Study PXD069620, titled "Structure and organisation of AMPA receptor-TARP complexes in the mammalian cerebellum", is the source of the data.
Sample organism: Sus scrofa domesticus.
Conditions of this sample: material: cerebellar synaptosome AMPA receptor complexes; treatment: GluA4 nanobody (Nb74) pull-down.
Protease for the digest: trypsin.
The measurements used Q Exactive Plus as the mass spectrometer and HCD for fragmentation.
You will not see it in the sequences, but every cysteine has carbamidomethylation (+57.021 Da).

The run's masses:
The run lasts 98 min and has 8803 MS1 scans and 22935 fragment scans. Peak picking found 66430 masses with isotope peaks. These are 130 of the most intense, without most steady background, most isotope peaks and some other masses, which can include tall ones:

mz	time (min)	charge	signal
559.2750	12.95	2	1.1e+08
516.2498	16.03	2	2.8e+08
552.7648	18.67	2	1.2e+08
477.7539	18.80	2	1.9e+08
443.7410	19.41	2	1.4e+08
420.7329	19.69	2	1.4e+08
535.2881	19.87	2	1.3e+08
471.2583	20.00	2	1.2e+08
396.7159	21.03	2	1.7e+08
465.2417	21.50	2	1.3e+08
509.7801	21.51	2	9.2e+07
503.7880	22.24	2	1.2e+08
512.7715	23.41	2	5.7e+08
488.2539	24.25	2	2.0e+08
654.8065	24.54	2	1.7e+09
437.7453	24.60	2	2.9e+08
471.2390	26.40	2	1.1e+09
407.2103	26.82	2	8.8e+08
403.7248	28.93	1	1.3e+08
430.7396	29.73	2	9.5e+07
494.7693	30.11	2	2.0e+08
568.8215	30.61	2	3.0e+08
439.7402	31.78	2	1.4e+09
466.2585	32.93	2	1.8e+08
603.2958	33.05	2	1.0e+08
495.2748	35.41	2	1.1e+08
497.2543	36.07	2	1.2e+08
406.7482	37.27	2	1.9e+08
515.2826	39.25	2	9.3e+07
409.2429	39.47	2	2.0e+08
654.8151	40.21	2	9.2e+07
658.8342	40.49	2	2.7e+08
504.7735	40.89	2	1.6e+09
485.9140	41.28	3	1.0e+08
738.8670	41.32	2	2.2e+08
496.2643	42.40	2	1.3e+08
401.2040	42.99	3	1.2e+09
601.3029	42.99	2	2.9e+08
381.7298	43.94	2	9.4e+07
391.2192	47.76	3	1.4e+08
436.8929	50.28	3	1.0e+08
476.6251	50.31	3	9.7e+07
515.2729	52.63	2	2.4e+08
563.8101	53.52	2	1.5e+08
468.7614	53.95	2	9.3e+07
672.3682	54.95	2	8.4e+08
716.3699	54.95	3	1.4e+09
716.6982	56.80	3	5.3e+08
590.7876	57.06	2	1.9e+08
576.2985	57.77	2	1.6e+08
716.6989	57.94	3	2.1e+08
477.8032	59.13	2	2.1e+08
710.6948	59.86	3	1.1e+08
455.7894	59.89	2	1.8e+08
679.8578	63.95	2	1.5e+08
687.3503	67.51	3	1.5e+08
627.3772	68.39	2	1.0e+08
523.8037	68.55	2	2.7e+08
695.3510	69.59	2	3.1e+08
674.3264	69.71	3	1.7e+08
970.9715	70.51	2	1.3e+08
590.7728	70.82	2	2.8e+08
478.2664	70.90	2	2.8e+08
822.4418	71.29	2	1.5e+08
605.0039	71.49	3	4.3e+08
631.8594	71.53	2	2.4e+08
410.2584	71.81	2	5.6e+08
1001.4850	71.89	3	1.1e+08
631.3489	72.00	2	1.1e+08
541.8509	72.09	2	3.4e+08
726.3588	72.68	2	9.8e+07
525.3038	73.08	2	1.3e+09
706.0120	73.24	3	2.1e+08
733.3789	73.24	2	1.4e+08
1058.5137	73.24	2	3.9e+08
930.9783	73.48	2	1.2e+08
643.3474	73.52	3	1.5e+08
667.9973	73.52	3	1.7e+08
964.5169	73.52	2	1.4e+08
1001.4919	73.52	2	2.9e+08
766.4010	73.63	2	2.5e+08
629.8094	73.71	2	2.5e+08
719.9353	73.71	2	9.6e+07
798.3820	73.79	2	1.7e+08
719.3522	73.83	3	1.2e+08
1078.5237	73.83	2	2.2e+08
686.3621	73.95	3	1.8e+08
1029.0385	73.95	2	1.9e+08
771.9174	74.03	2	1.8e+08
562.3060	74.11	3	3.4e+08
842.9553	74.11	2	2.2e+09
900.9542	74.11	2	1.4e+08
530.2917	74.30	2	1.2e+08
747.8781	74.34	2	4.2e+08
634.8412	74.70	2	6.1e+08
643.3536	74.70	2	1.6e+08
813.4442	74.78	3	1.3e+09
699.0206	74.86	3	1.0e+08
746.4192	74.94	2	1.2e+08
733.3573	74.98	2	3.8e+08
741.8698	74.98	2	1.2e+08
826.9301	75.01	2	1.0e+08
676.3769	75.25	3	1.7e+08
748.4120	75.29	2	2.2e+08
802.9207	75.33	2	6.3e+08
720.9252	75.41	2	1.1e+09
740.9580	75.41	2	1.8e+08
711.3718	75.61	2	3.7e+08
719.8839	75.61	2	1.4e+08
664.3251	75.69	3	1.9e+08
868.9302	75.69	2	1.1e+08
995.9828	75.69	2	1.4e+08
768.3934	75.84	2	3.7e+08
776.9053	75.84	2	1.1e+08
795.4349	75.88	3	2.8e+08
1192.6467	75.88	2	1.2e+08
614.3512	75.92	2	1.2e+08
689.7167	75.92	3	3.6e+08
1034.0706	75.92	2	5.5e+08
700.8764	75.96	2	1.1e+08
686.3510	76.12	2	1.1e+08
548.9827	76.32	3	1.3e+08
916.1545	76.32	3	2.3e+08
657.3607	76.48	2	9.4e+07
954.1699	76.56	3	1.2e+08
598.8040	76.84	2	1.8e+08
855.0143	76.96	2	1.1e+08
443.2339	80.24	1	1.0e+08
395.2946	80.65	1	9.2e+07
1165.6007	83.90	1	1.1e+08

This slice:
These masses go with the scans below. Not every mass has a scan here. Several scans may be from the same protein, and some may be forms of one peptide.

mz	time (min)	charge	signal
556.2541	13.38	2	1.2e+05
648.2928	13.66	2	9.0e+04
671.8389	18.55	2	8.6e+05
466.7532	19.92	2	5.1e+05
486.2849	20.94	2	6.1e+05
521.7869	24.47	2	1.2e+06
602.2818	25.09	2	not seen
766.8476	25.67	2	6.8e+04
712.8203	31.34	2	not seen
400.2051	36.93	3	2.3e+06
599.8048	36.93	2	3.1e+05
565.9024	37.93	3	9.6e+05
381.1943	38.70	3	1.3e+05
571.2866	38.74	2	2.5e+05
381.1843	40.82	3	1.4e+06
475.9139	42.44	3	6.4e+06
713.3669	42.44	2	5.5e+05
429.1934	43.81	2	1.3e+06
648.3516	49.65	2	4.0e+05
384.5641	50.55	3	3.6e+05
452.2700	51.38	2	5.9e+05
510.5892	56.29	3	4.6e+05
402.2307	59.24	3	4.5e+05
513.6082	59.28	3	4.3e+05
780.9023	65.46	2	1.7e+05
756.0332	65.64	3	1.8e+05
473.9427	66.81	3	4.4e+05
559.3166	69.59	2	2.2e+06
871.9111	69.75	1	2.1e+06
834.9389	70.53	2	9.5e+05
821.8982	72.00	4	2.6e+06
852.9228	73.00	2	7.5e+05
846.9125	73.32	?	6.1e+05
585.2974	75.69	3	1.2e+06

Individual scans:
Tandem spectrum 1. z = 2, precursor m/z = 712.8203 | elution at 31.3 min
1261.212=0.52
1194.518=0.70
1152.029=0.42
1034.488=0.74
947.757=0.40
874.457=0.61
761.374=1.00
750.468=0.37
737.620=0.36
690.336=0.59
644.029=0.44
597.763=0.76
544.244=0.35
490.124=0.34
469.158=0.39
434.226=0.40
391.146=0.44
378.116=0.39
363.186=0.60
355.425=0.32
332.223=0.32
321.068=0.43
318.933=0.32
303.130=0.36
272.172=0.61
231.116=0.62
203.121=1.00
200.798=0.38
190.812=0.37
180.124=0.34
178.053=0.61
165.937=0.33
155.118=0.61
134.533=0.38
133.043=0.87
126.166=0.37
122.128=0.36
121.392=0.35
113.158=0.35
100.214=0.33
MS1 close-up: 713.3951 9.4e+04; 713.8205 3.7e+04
Best hit: VMCCLAQQASEK (prob. 99%)
From: Tubulin-specific chaperone D (A0A481B9W3)
Assigned peaks:
- imm. C(cam), 133.043
- a2, 203.121
- b2, 231.116
- y3, 363.186
- b3, 391.146
- y4, 434.226
- y10^2, 597.763
- y6, 690.336
- y7, 761.374
- y8, 874.457
- y9, 1034.488
- y10, 1194.518

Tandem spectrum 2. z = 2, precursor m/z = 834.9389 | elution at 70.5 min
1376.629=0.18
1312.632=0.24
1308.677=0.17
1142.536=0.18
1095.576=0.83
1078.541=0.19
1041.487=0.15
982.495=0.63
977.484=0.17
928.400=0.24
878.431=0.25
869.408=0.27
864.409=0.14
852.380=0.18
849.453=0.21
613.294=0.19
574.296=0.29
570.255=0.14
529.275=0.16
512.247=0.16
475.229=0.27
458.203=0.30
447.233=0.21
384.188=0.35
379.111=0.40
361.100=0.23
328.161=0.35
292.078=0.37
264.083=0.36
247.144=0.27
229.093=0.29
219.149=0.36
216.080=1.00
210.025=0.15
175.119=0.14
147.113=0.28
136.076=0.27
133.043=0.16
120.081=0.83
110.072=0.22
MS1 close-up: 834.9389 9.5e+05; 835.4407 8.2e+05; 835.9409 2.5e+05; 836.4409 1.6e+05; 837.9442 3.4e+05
Best hit: VFNNVLLQQTQHLD (prob. 99%)
From: Nck-associated protein 1 (NCKAP1, A0A8D1MVJ5)
Assigned peaks:
- imm. H, 110.072
- imm. F, 120.081
- a2, 219.149
- internal NN, 229.093
- b2, 247.144
- internal NNV, 328.161
- y3, 384.188
- a4, 447.233
- b4-NH3, 458.203
- b4, 475.229
- y4, 512.247
- b5, 574.296
- y5, 613.294
- y7-NH3, 852.380
- y7, 869.408
- y8, 982.495
- y9, 1095.576
- y11, 1308.677

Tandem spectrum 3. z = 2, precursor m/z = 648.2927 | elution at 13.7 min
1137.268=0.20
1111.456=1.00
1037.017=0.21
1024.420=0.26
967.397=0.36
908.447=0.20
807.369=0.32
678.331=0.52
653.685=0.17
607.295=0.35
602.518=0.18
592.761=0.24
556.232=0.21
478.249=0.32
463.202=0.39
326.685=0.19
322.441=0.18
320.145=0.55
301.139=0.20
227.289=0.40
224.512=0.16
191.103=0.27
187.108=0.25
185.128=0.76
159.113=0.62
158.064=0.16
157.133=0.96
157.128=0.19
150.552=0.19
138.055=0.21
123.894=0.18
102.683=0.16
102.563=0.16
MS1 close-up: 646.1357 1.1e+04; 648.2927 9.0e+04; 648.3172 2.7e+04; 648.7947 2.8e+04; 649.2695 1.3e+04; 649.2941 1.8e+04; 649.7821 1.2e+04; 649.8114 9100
Best hit: LASGCEAETETK (prob. 99%)
From: Cation-independent mannose-6-phosphate receptor (A0A4X1VUZ3)
Assigned peaks:
- a2, 157.133
- b2, 185.128
- y4, 478.249
- y10^2, 556.232
- y5, 607.295
- y6, 678.331
- y7, 807.369
- y8, 967.397
- y9, 1024.420
- y10, 1111.456

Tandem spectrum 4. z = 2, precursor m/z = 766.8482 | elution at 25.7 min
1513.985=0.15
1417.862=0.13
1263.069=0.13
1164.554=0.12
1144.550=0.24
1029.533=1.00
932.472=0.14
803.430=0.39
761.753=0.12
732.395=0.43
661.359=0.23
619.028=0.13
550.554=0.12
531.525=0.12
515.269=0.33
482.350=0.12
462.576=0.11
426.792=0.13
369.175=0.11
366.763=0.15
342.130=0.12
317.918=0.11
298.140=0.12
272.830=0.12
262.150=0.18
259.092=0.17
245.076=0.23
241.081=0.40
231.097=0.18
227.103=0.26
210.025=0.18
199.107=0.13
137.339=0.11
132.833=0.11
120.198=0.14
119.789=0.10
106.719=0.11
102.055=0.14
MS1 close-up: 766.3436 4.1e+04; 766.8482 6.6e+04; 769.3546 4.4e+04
Best hit: EEEDPEAANATISR isolated at M+1 (prob. 99%)
From: Probable RNA polymerase II nuclear localization protein SLC7A6OS (SLC7A6OS, A0A8D1Q9Y7)
Assigned peaks:
- a1, 102.055
- internal PE-CO, 199.107
- internal PE, 227.103
- a2, 231.097
- b2-H2O, 241.081
- internal ED, 245.076
- b2, 259.092
- y2, 262.150
- internal PEA, 298.140
- internal EDP, 342.130
- internal PEAA, 369.175
- y10^2, 515.269
- y6, 661.359
- y7, 732.395
- y8, 803.430
- y9, 932.472
- y10, 1029.533
- y11, 1144.550

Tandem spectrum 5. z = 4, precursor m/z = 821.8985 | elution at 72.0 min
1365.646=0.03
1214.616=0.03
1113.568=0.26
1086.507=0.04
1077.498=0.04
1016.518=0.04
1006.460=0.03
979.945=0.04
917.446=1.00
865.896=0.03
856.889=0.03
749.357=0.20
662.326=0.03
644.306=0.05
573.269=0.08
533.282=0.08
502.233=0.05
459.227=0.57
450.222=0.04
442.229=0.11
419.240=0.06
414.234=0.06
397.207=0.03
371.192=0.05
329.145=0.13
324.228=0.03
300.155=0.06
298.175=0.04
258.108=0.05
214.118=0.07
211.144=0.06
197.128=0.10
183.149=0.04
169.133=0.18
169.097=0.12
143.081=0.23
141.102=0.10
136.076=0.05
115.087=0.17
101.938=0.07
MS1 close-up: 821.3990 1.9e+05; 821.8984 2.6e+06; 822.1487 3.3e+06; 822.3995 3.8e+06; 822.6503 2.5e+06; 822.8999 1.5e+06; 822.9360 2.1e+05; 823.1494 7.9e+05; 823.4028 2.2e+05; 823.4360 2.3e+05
Best hit: AAADLMAYCEAHAKEDPLLTPVPASENPFR (prob. 90%)
From: Guanine nucleotide-binding protein subunit gamma (GNG2, A0A8D0TN82)
Assigned peaks:
- a2, 115.087
- imm. Y, 136.076
- internal PA-CO, 141.102
- b2, 143.081
- internal PA, 169.097
- internal PV-CO, 169.133
- internal PL-CO, 183.149
- internal PV, 197.128
- internal PL, 211.144
- b3, 214.118
- internal AAD, 258.108
- internal TPV, 298.175
- internal ADL, 300.155
- internal PLL, 324.228
- b4, 329.145
- internal AADL, 371.192
- a5, 414.234
- y3, 419.240
- b5, 442.229
- y8-H2O^2, 450.222
- y8^2, 459.227
- y4, 533.282
- b6, 573.269
- b7, 644.306
- y5, 662.326
- y6, 749.357
- y8, 917.446
- y9, 1016.518
- b20-H2O^2, 1077.498
- b20^2, 1086.507
- y10, 1113.568
- y11, 1214.616

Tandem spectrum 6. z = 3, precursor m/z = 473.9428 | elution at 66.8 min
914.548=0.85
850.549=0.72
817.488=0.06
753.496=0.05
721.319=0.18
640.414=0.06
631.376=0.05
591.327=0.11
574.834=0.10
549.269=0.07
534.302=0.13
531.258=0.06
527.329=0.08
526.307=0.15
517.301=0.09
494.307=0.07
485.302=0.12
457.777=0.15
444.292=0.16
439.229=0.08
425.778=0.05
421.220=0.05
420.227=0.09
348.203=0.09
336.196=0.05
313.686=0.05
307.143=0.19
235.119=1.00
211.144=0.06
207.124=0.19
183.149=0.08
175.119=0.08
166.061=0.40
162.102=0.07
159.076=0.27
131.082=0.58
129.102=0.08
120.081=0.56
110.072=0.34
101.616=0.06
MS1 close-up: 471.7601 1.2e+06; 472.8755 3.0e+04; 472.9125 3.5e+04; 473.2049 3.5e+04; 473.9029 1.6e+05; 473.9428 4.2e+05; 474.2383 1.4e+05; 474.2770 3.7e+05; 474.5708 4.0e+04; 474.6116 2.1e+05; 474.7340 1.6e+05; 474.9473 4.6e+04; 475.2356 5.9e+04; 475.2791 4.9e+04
Best hit: SAIPHPLIM[+15.9949]GVIR (prob. 99%)
From: COP9 signalosome complex subunit 2 (COPS2, A0A8D1PJA4)
Assigned peaks:
- imm. H, 110.072
- a2, 131.082
- b2, 159.076
- y1, 175.119
- internal IPH, 348.203
- y8-CH4SO^2, 425.778
- y4, 444.292
- y8^2, 457.777
- y9-CH4SO^2, 494.307
- y9^2, 526.307
- y5-CH4SO, 527.329
- y10^2, 574.834
- y5, 591.327
- y11^2, 631.376
- y6-CH4SO, 640.414
- y7-CH4SO, 753.496
- y7, 817.488
- y8-CH4SO, 850.549
- y8, 914.548
Further peaks fit a co-eluting peptide: SLHTLFGDELCK [z=3] - y2 307.143, y3 420.227, b4 439.229, y4 549.269, y6 721.319

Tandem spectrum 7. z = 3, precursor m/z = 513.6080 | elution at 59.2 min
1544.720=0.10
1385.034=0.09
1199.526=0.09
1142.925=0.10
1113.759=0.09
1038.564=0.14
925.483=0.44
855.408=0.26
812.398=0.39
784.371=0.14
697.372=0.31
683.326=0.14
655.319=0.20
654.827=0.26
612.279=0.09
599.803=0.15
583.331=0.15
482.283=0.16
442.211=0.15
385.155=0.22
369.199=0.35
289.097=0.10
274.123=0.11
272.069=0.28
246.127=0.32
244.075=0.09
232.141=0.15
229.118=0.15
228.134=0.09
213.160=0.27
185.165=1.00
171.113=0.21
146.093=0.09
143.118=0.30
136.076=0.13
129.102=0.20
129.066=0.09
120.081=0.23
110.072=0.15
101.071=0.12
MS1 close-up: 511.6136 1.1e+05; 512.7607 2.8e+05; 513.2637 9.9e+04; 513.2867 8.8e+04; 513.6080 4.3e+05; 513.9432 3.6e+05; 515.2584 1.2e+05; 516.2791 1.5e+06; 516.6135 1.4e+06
Best hit: LVQCILDNTIHGR (prob. 99%)
From: COP9 signalosome complex subunit 2 (COPS2, A0A8D1PJA4)
Assigned peaks:
- imm. Q, 101.071
- imm. H, 110.072
- a2, 185.165
- b2, 213.160
- internal VQ, 228.134
- internal LD, 229.118
- y2, 232.141
- internal CI-CO, 246.127
- internal CI, 274.123
- internal QC, 289.097
- y3, 369.199
- y4, 482.283
- y5, 583.331
- y10^2, 599.803
- y11-H2O^2, 654.827
- y11-NH3^2, 655.319
- y6, 697.372
- y7, 812.398
- y8, 925.483
- y9, 1038.564

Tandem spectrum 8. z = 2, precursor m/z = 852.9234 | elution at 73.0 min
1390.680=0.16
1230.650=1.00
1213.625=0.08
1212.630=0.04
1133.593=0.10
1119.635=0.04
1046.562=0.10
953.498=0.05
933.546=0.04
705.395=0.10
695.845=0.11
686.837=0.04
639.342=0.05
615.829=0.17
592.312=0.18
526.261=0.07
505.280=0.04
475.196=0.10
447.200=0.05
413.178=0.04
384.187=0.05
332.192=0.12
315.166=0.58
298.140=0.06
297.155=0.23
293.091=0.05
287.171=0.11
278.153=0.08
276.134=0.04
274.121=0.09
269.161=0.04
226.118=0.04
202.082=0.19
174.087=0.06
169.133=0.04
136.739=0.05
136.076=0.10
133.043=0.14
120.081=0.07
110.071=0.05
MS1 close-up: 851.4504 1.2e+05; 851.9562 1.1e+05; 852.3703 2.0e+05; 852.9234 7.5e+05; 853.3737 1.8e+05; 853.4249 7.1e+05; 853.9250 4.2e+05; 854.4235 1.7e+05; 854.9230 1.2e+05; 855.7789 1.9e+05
Best hit: NSLCPSGGNIISNLMK (prob. 99%)
From: Tetraspanin (CD81, A0A0B8RTU9)
Assigned peaks:
- imm. C(cam), 133.043
- a2, 174.087
- b2, 202.082
- internal LC, 274.121
- y2, 278.153
- a3, 287.171
- b3-H2O, 297.155
- b3-NH3, 298.140
- b3, 315.166
- internal PSGGN, 413.178
- a4, 447.200
- b4, 475.196
- y4, 505.280
- internal PSGGNI, 526.261
- y5, 592.312
- y12^2, 615.829
- y13-H2O^2, 686.837
- y13^2, 695.845
- y6, 705.395
- y10, 1046.562
- y11, 1133.593
- y12-H2O, 1212.630
- y12-NH3, 1213.625
- y12, 1230.650
- y13, 1390.680

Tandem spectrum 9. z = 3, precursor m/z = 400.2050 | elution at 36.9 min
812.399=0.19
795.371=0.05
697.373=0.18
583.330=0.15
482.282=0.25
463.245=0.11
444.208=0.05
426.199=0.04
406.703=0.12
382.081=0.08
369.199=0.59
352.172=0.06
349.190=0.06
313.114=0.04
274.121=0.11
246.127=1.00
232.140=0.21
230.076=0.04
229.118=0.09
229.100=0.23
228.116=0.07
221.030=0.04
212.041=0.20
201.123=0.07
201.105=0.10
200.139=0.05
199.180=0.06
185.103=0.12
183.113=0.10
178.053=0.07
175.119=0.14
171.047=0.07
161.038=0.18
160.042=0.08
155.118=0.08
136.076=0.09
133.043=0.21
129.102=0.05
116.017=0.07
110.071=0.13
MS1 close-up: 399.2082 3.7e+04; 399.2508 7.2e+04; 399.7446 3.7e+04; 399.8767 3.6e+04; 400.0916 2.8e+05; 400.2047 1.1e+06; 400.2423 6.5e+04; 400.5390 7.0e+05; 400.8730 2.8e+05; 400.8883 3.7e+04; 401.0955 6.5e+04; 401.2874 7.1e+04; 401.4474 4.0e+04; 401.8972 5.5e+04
Compared with scan 7, this peptide measures about 340.21 Da lighter. Shared peaks include scan 7's y2, y3, y4, y5, y6 and y7.
Best hit: CILDNTIHGR (prob. 99%)
From: COP9 signalosome complex subunit 2 (COPS2, A0A8D1PJA4)
Assigned peaks:
- imm. H, 110.071
- a1, 133.043
- y1, 175.119
- y3^2, 185.103
- internal LD-CO, 201.123
- internal LD, 229.118
- internal DN, 230.076
- y2, 232.140
- a2, 246.127
- b2, 274.121
- y6^2, 349.190
- y3-NH3, 352.172
- y3, 369.199
- y7^2, 406.703
- internal LDNT, 444.208
- y8^2, 463.245
- y4, 482.282
- y5, 583.330
- y6, 697.373
- y7-NH3, 795.371
- y7, 812.399

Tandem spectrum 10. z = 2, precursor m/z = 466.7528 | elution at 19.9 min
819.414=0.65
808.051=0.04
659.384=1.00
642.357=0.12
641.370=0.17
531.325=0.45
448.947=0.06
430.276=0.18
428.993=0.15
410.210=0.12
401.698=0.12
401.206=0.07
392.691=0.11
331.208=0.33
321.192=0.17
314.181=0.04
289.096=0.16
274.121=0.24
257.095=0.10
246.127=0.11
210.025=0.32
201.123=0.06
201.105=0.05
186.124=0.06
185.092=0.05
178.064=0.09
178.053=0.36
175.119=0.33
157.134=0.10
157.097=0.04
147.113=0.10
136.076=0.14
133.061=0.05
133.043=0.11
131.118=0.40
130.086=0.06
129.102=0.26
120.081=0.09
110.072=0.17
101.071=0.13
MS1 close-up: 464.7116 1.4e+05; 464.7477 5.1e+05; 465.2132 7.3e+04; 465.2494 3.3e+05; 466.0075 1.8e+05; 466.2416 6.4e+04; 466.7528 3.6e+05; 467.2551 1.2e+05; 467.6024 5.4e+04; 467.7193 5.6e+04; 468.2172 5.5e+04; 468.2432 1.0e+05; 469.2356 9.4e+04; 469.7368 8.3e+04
Best hit: ICQTVGVR (prob. 99%)
From: Tubulin-specific chaperone D (A0A481B9W3)
Assigned peaks:
- imm. Q, 101.071
- internal VG-CO, 129.102
- imm. C(cam), 133.043
- internal VG, 157.097
- y1, 175.119
- internal TV, 201.123
- a2, 246.127
- b2, 274.121
- internal CQ, 289.096
- y3-NH3, 314.181
- y6-H2O^2, 321.192
- y3, 331.208
- y7-H2O^2, 401.206
- y7-NH3^2, 401.698
- y7^2, 410.210
- y4, 430.276
- y5, 531.325
- y6-H2O, 641.370
- y6-NH3, 642.357
- y6, 659.384
- y7, 819.414

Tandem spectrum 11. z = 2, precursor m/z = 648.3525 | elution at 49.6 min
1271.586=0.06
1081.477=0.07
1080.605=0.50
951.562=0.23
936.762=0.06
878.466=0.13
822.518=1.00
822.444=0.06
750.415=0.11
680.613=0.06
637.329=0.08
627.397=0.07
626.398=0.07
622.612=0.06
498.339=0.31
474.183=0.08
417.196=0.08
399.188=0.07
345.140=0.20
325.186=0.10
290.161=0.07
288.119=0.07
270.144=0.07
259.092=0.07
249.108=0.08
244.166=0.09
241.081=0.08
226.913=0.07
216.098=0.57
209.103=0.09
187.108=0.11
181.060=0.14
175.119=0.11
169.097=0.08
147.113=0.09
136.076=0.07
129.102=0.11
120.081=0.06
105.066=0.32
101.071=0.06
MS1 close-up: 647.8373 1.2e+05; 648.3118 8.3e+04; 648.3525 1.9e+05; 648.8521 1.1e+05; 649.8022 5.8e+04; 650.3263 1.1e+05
Best hit: SQEEPVQPLLR (prob. 99%)
From: Probable RNA polymerase II nuclear localization protein SLC7A6OS (SLC7A6OS, A0A8D1Q9Y7)
Assigned peaks:
- imm. Q, 101.071
- y1, 175.119
- b2, 216.098
- internal EE-H2O, 241.081
- internal EE, 259.092
- internal PVQ, 325.186
- b3, 345.140
- b4, 474.183
- y4, 498.339
- y5, 626.398
- y7, 822.518
- y8, 951.562
- y9, 1080.605

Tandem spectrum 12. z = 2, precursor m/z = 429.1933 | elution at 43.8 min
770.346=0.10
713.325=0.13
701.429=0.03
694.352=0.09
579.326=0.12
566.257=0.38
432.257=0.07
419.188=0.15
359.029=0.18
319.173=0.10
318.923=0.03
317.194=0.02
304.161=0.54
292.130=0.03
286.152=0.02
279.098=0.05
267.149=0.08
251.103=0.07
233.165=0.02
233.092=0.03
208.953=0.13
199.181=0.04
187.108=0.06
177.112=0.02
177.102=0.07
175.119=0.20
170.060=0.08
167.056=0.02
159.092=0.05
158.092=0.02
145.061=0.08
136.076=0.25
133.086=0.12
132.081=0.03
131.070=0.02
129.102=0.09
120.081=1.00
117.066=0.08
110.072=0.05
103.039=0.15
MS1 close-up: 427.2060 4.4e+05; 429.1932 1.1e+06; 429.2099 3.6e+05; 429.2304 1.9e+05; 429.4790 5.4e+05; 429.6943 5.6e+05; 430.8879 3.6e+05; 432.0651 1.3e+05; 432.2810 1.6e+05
Best hit: SGFFDER (prob. 99%)
From: Creatine kinase U-type, mitochondrial (CKMT1, Q29577)
Assigned peaks:
- a2, 117.066
- imm. F, 120.081
- b2, 145.061
- y1-NH3, 158.092
- y1, 175.119
- y2-H2O, 286.152
- b3, 292.130
- y2, 304.161
- y3, 419.188
- y4, 566.257
- y5, 713.325
- y6, 770.346

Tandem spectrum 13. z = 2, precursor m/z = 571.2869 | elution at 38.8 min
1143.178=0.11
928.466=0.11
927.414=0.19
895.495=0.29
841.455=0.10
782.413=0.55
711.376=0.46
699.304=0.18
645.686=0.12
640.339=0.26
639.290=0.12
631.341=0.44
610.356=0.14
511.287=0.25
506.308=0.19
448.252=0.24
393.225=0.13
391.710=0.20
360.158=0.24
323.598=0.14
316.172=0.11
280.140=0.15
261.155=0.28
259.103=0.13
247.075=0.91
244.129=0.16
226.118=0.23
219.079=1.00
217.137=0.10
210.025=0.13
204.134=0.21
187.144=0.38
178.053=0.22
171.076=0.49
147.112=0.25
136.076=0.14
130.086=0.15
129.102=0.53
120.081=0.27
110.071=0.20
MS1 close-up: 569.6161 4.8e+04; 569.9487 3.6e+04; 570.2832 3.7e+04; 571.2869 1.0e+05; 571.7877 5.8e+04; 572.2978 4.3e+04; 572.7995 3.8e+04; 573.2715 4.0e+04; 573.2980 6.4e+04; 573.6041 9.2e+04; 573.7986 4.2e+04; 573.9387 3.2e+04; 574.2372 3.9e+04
Best hit: DMLAAHLENK (prob. 99%)
From: NIF3-like protein 1 (NIF3L1, A0A8D1NX38)
Assigned peaks:
- imm. H, 110.071
- y1-H2O, 129.102
- y1-NH3, 130.086
- y1, 147.112
- a2, 219.079
- y2-NH3, 244.129
- b2, 247.075
- y2, 261.155
- internal AAH, 280.140
- b3, 360.158
- y7^2, 391.710
- internal LAAH, 393.225
- y8^2, 448.252
- b6, 639.290
- y5, 640.339
- y6, 711.376
- y7, 782.413
- y8, 895.495

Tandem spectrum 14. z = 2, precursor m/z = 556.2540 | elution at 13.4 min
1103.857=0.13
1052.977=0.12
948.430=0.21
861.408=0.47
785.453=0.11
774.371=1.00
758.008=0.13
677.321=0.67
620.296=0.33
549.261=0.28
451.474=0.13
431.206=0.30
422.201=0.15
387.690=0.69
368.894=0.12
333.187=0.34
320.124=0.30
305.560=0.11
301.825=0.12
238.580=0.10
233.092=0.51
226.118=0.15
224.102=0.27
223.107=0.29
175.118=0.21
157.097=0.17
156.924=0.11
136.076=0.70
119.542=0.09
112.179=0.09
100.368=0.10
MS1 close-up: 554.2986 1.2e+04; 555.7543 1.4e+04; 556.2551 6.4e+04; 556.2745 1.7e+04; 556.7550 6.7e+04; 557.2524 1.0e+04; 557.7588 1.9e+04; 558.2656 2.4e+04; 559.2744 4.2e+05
Best hit: YSSPGATDGTR (prob. 99%)
From: Poly [ADP-ribose] polymerase (A0A8D1XL89)
Assigned peaks:
- imm. Y, 136.076
- y1, 175.118
- a2, 223.107
- internal PGA, 226.118
- b2-H2O, 233.092
- b3-H2O, 320.124
- y3, 333.187
- y8^2, 387.690
- y9-H2O^2, 422.201
- y9^2, 431.206
- y5, 549.261
- y6, 620.296
- y7, 677.321
- y8, 774.371
- y9, 861.408
- y10, 948.430

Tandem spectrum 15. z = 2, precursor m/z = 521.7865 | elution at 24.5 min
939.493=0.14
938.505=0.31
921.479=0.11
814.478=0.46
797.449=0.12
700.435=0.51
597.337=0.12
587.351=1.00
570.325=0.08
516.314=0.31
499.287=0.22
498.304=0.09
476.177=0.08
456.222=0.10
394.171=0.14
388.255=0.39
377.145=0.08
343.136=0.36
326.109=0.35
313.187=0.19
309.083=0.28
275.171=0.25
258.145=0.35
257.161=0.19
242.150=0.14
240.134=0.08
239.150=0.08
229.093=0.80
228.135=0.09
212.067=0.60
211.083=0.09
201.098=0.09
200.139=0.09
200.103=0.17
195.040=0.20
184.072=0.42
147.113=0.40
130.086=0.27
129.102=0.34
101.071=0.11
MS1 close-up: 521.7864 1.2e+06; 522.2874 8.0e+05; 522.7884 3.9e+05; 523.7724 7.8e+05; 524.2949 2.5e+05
Best hit: NNNLAQLQK (prob. 99%)
From: a variant or close relative of Nck-associated protein 1 (NCKAP1, A0A8D1MVJ5)
Assigned peaks:
- imm. Q, 101.071
- y1-H2O, 129.102
- y1-NH3, 130.086
- y1, 147.113
- internal AQ, 200.103
- internal NL-CO, 200.139
- a2, 201.098
- b2-H2O, 211.083
- b2-NH3, 212.067
- internal NL, 228.135
- b2, 229.093
- internal QL, 242.150
- y2-H2O, 257.161
- y2-NH3, 258.145
- y2, 275.171
- internal LAQ, 313.187
- b3-NH3, 326.109
- b3, 343.136
- y3, 388.255
- b4, 456.222
- y4-H2O, 498.304
- y4-NH3, 499.287
- y4, 516.314
- y5-NH3, 570.325
- y5, 587.351
- y6, 700.435
- y7-NH3, 797.449
- y7, 814.478

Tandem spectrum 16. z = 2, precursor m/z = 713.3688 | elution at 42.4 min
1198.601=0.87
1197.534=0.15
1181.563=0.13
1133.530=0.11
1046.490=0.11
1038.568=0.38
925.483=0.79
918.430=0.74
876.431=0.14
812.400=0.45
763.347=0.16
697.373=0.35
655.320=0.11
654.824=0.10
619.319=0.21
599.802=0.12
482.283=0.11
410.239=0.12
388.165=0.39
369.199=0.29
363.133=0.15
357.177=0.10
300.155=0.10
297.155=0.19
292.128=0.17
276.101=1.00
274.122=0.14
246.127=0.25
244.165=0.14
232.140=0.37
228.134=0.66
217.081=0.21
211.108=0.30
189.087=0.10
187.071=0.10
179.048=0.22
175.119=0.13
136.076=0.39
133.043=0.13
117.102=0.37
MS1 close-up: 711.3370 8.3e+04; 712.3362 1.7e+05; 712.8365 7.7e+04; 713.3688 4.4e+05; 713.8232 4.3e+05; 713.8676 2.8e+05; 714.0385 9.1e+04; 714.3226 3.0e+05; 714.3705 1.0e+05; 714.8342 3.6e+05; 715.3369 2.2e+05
Against scan 7, this peptide measures about 113.08 Da lighter. Shared peaks include that scan's y2, y3, y4, y6, y7, y8, y9 and y10^2.
Best hit: VQCILDNTIHGR (prob. 99%)
From: COP9 signalosome complex subunit 2 (COPS2, A0A8D1PJA4)
Assigned peaks:
- imm. C(cam), 133.043
- y1, 175.119
- b2-NH3, 211.108
- b2, 228.134
- y2, 232.140
- internal CI-CO, 246.127
- internal CI, 274.122
- y3, 369.199
- b3, 388.165
- y4, 482.283
- y10^2, 599.802
- y11-H2O^2, 654.824
- y11-NH3^2, 655.320
- y6, 697.373
- y7, 812.400
- y8, 925.483
- y9, 1038.568
- y10-NH3, 1181.563
- y10, 1198.601

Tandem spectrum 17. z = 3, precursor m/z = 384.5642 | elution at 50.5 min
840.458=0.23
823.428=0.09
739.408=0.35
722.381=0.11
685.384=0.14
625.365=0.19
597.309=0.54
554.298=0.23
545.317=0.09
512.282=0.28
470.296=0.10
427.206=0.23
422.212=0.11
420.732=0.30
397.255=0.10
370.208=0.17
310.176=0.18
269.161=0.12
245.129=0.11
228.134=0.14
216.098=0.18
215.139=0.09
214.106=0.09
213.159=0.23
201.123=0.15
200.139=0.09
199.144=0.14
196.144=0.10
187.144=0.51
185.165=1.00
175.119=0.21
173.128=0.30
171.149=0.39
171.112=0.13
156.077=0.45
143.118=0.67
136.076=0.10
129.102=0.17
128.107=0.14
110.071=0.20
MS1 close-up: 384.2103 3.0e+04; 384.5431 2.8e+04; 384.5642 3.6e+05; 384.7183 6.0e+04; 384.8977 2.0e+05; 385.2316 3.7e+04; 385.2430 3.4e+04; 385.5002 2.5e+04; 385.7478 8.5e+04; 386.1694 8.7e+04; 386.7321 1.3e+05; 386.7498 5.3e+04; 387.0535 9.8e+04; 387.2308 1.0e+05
Best hit: LVVTNLDKLH (prob. 99%)
From: Nck-associated protein 1 (NCKAP1, A0A8D1MVJ5)
Assigned peaks:
- imm. H, 110.071
- y1, 156.077
- internal VV-CO, 171.149
- internal VT-CO, 173.128
- a2, 185.165
- internal VV, 199.144
- internal NL-CO, 200.139
- internal VT, 201.123
- b2, 213.159
- internal TN, 216.098
- internal NL, 228.134
- y2, 269.161
- y6^2, 370.208
- y3, 397.255
- y7^2, 420.732
- internal LDKL, 470.296
- y4, 512.282
- y5, 625.365
- y6-NH3, 722.381
- y6, 739.408
- y7-NH3, 823.428
- y7, 840.458

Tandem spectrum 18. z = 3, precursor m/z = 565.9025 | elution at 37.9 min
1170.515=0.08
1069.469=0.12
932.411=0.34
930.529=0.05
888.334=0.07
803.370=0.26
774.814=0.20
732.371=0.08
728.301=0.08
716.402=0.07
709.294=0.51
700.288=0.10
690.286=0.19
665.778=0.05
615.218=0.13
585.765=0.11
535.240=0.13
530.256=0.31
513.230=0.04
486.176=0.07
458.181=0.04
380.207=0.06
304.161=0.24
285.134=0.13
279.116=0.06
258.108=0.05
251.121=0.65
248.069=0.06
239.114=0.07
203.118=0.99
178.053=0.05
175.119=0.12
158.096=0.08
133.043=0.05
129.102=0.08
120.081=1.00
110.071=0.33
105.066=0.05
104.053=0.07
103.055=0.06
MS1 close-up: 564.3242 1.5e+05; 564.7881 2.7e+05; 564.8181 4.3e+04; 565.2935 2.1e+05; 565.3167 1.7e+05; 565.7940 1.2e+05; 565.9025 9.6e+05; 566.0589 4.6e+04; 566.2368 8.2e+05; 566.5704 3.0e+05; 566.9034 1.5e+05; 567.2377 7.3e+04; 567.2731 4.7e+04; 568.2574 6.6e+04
Best hit: FMSCTHELCPEER (prob. 99%)
From: Nck-associated protein 1 (NCKAP1, A0A8D1MVJ5)
Assigned peaks:
- imm. M, 104.053
- imm. H, 110.071
- imm. F, 120.081
- imm. C(cam), 133.043
- y1, 175.119
- internal TH, 239.114
- internal SC, 248.069
- a2, 251.121
- b2, 279.116
- y2, 304.161
- internal SCTH, 486.176
- y4-NH3, 513.230
- y4, 530.256
- y8^2, 535.240
- y9^2, 585.765
- y10^2, 665.778
- y5, 690.286
- y11-H2O^2, 700.288
- y11^2, 709.294
- y12^2, 774.814
- y6, 803.370
- y7, 932.411
- y8, 1069.469
- y9, 1170.515

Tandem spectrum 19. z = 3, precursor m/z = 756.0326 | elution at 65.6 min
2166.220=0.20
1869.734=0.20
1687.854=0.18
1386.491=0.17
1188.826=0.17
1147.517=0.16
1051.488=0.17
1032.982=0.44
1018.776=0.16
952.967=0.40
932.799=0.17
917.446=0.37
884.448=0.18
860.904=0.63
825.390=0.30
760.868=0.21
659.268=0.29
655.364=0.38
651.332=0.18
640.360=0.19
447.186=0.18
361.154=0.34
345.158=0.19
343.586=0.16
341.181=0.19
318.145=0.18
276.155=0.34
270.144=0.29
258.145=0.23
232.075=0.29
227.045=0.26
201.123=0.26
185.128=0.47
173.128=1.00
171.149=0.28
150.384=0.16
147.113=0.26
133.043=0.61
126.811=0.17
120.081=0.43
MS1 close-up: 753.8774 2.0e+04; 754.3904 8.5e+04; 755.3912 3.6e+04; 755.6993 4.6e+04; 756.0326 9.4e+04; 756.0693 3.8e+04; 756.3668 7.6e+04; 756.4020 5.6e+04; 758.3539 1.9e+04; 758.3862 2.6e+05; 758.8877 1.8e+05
Best hit: SLCALAEQQGRPTSDFLDEK isolated at M+1 (prob. 99%)
From: Tubulin-specific chaperone D (A0A481B9W3)
Assigned peaks:
- imm. F, 120.081
- imm. C(cam), 133.043
- y1, 147.113
- a2, 173.128
- internal AL, 185.128
- b2, 201.123
- internal CA, 232.075
- y2-H2O, 258.145
- y2, 276.155
- internal LCA, 345.158
- b3, 361.154
- y5, 651.332
- y13^2, 760.868
- y14^2, 825.390
- y15^2, 860.904
- y16^2, 917.446
- y17^2, 952.967
- y18^2, 1032.982
- y9, 1051.488

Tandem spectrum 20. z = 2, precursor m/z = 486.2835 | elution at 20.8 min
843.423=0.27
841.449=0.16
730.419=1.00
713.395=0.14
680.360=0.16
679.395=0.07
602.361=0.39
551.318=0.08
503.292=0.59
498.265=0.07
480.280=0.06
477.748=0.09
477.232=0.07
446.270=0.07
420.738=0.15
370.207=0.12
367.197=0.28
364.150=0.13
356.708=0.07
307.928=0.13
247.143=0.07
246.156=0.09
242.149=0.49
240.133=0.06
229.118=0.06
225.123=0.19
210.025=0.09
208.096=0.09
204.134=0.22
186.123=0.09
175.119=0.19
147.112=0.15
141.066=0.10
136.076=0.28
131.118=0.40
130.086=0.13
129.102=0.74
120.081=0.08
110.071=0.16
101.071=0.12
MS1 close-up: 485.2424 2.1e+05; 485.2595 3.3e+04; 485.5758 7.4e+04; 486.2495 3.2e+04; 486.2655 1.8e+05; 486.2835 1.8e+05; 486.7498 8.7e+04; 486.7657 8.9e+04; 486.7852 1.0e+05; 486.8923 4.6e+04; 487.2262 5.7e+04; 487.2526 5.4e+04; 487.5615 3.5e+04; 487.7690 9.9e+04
Best hit: LQQVGTVAR (prob. 99%)
From: Mitochondrial amidoxime reducing component 2 (A0A480MK06)
Assigned peaks:
- imm. Q, 101.071
- y1, 175.119
- b2-NH3, 225.123
- b2, 242.149
- y2, 246.156
- y7-H2O^2, 356.708
- b3, 370.207
- y8-H2O^2, 420.738
- y4, 446.270
- y5, 503.292
- y6, 602.361
- y7-NH3, 713.395
- y7, 730.419
- y8-NH3, 841.449

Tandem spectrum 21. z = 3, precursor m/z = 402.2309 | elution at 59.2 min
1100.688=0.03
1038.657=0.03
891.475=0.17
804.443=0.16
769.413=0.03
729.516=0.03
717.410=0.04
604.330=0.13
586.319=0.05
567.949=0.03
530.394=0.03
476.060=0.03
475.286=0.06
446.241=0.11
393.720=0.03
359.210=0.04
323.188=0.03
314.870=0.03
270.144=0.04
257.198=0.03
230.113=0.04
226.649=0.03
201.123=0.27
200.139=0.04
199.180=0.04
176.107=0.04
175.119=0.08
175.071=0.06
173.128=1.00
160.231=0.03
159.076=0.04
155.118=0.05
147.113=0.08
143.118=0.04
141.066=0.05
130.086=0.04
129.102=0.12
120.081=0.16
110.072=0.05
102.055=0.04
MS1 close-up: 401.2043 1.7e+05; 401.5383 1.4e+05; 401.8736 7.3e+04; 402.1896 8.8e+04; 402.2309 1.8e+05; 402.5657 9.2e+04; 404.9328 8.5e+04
Best hit: SLLSSLEEAKK (prob. 99%)
From: Clusterin (CLU, Q29549)
Assigned peaks:
- imm. E, 102.055
- y1-H2O, 129.102
- y1-NH3, 130.086
- y1, 147.113
- a2, 173.128
- internal SS, 175.071
- internal AK, 200.139
- b2, 201.123
- y2-H2O, 257.198
- y6^2, 359.210
- y7-H2O^2, 393.720
- y8^2, 446.241
- y4, 475.286
- y5-H2O, 586.319
- y5, 604.330
- y6, 717.410
- y7, 804.443
- y8, 891.475

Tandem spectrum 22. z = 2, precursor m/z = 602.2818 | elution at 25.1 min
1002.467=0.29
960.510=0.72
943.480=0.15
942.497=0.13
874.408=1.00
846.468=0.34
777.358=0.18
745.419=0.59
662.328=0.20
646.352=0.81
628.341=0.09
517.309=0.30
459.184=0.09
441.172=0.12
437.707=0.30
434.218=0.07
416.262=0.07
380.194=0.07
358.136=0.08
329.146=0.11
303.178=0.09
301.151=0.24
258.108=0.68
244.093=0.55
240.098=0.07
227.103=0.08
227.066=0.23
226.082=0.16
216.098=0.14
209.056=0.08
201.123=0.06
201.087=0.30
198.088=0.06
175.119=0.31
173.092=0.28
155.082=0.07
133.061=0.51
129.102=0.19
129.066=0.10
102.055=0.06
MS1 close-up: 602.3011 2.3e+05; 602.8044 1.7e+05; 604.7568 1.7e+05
Best hit: AEGAPDEVVCR isolated at M+1 (prob. 99%)
From: Tubulin-specific chaperone D (A0A481B9W3)
Assigned peaks:
- imm. E, 102.055
- a2, 173.092
- y1, 175.119
- b2, 201.087
- b3-H2O, 240.098
- b3, 258.108
- a4, 301.151
- b4, 329.146
- y3, 434.218
- y7^2, 437.707
- y5, 662.328
- y6, 777.358
- y7, 874.408
- y9, 1002.467

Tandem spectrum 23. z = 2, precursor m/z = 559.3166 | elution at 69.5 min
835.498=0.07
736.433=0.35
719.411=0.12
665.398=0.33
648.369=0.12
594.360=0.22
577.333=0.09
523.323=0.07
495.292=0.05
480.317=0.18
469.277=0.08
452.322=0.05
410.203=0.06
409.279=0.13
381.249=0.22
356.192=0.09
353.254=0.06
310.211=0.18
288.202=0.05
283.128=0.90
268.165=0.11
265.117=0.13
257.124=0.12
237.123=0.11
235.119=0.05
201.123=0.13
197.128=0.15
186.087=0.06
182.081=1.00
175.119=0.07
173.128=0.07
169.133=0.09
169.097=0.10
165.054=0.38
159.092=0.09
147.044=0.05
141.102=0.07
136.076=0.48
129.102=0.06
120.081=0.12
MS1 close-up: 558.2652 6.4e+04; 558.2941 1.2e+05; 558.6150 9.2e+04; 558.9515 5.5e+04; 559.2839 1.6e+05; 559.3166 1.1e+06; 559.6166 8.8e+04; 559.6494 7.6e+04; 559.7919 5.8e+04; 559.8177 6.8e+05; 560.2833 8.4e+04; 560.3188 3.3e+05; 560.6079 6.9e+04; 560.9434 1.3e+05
Best hit: APVLVNAAVTY (prob. 99%)
From: ATP synthase F(0) complex subunit g, mitochondrial (ATP5MG, A0A287A725)
Assigned peaks:
- imm. Y, 136.076
- a2, 141.102
- b2, 169.097
- internal PV-CO, 169.133
- internal VT-CO, 173.128
- y1, 182.081
- internal NA, 186.087
- internal PV, 197.128
- internal VT, 201.123
- internal NAA, 257.124
- y2-H2O, 265.117
- b3, 268.165
- y2, 283.128
- internal PVL, 310.211
- a4, 353.254
- internal VNAA, 356.192
- b4, 381.249
- internal PVLV, 409.279
- a5, 452.322
- b5, 480.317
- internal PVLVN, 523.323
- b6-NH3, 577.333
- b6, 594.360
- b7-NH3, 648.369
- b7, 665.398
- b8-NH3, 719.411
- b8, 736.433
- b9, 835.498

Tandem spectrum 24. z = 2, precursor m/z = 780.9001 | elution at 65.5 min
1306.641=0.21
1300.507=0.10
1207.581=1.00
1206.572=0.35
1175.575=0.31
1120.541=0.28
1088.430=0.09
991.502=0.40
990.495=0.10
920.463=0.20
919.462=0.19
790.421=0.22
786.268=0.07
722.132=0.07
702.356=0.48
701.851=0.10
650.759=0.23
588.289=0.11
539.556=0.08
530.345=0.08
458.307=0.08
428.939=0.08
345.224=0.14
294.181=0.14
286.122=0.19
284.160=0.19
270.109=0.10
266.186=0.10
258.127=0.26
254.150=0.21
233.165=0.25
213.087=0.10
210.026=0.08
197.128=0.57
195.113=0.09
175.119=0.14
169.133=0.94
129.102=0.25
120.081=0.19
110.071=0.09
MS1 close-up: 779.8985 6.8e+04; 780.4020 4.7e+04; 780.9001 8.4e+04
Best hit: GVPVSEAECTALGLR isolated at M+2 (prob. 99%)
From: Mitochondrial amidoxime reducing component 2 (A0A480MK06)
Assigned peaks:
- a2, 129.102
- y1, 175.119
- b3, 254.150
- internal PVS, 284.160
- y3, 345.224
- y4, 458.307
- y13^2, 701.851
- y13^2 13C, 702.356
- y7, 790.421
- y8, 919.462
- y8 13C, 920.463
- y9, 990.495
- y9 13C, 991.502
- y11, 1206.572
- y11 13C, 1207.581

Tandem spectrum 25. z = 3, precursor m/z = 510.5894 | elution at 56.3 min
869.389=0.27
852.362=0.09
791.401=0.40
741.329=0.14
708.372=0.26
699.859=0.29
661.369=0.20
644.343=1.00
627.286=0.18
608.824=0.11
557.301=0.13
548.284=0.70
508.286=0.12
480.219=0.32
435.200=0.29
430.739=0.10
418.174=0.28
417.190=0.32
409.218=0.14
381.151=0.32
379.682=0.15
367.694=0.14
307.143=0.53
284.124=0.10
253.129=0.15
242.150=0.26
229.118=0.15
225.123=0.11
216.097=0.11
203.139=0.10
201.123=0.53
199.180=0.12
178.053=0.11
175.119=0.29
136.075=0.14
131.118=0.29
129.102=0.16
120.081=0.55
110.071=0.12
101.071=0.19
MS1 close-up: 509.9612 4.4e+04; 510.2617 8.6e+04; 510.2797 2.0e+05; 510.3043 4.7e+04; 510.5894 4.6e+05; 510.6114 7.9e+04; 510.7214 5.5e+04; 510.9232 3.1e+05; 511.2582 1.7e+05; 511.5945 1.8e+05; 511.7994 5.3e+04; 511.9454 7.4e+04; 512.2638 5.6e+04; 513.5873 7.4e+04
Best hit: NEHVFNQLLQCK (prob. 99%)
From: Rabankyrin-5 (A0A480XWR3)
Assigned peaks:
- imm. Q, 101.071
- imm. H, 110.071
- imm. F, 120.081
- y1-H2O, 129.102
- a2, 216.097
- internal QL, 242.150
- y2, 307.143
- b3, 381.151
- y3-H2O, 417.190
- y3-NH3, 418.174
- y3, 435.200
- b4, 480.219
- y4, 548.284
- b5, 627.286
- y5-NH3, 644.343
- y5, 661.369
- b6, 741.329
- b7-NH3, 852.362
- b7, 869.389

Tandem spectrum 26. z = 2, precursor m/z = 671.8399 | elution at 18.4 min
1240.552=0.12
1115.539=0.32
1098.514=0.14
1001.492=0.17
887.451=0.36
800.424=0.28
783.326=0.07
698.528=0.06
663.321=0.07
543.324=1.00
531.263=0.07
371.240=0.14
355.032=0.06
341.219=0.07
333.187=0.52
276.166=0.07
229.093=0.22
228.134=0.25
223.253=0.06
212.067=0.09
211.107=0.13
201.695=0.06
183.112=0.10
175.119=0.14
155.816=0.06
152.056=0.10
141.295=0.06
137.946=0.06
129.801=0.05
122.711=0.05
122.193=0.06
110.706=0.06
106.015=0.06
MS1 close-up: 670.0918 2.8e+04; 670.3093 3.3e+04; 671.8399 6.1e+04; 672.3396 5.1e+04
Best hit: unassigned

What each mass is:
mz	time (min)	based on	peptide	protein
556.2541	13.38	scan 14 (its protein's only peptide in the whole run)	YSSPGATDGTR	Poly [ADP-ribose] polymerase (A0A8D1XL89) (rests on one peptide)
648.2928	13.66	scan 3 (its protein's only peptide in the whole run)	LASGCEAETETK	Cation-independent mannose-6-phosphate receptor (A0A4X1VUZ3) (rests on one peptide)
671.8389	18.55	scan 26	not assigned	-
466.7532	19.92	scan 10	ICQTVGVR	Tubulin-specific chaperone D (A0A481B9W3)
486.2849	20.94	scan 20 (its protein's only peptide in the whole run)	LQQVGTVAR	Mitochondrial amidoxime reducing component 2 (A0A480MK06) (rests on one peptide)
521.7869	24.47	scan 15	NNNLAQLQK	a variant or close relative of NCKAP1
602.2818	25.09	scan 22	AEGAPDEVVCR isolated at M+1	Tubulin-specific chaperone D (A0A481B9W3)
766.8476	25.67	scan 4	EEEDPEAANATISR isolated at M+1	SLC7A6OS
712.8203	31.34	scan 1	VMCCLAQQASEK	Tubulin-specific chaperone D (A0A481B9W3)
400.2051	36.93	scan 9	CILDNTIHGR	COPS2
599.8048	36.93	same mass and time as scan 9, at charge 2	CILDNTIHGR	COPS2
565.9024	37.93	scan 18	FMSCTHELCPEER	NCKAP1
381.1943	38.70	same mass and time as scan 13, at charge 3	DMLAAHLENK	NIF3L1
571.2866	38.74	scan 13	DMLAAHLENK	NIF3L1
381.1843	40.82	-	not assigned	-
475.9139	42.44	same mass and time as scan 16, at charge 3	VQCILDNTIHGR	COPS2
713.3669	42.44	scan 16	VQCILDNTIHGR	COPS2
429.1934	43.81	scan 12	SGFFDER	CKMT1
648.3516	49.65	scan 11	SQEEPVQPLLR	SLC7A6OS
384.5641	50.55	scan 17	LVVTNLDKLH	NCKAP1
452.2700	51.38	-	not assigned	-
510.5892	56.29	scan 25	NEHVFNQLLQCK	Rabankyrin-5 (A0A480XWR3)
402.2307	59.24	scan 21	SLLSSLEEAKK	CLU
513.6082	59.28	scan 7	LVQCILDNTIHGR	COPS2
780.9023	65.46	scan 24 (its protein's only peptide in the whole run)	GVPVSEAECTALGLR isolated at M+2	Mitochondrial amidoxime reducing component 2 (A0A480MK06) (rests on one peptide)
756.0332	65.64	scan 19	SLCALAEQQGRPTSDFLDEK isolated at M+1	Tubulin-specific chaperone D (A0A481B9W3)
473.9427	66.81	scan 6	SAIPHPLIM[+15.9949]GVIR	COPS2
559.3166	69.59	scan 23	APVLVNAAVTY	ATP5MG
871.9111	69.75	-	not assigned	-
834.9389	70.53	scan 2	VFNNVLLQQTQHLD	NCKAP1
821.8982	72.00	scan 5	AAADLMAYCEAHAKEDPLLTPVPASENPFR	GNG2
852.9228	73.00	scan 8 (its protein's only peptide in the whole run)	NSLCPSGGNIISNLMK	CD81 (rests on one peptide)
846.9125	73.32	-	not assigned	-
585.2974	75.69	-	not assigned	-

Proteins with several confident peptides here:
- Scans 1, 10, 19 and 22: 4 peptides of Tubulin-specific chaperone D (A0A481B9W3). These scans cover residues 637-656, 831-849 and 909-920 of its 1198 residues.
- Scans 2, 15, 17 and 18: 4 peptides of Nck-associated protein 1 (NCKAP1, A0A8D1MVJ5) or of its close relatives.
- Scans 4 and 11: 2 peptides of Probable RNA polymerase II nuclear localization protein SLC7A6OS (SLC7A6OS, A0A8D1Q9Y7). These scans cover residues 64-74 and 146-159 of its 311 residues.
- Scans 6, 7, 9 and 16: 4 peptides of COP9 signalosome complex subunit 2 (COPS2, A0A8D1PJA4). These scans cover residues 233-245 and 396-408 of its 450 residues.
- Scans 20 and 24: 2 peptides of Mitochondrial amidoxime reducing component 2 (A0A480MK06). These scans cover residues 191-199 and 210-224 of its 475 residues.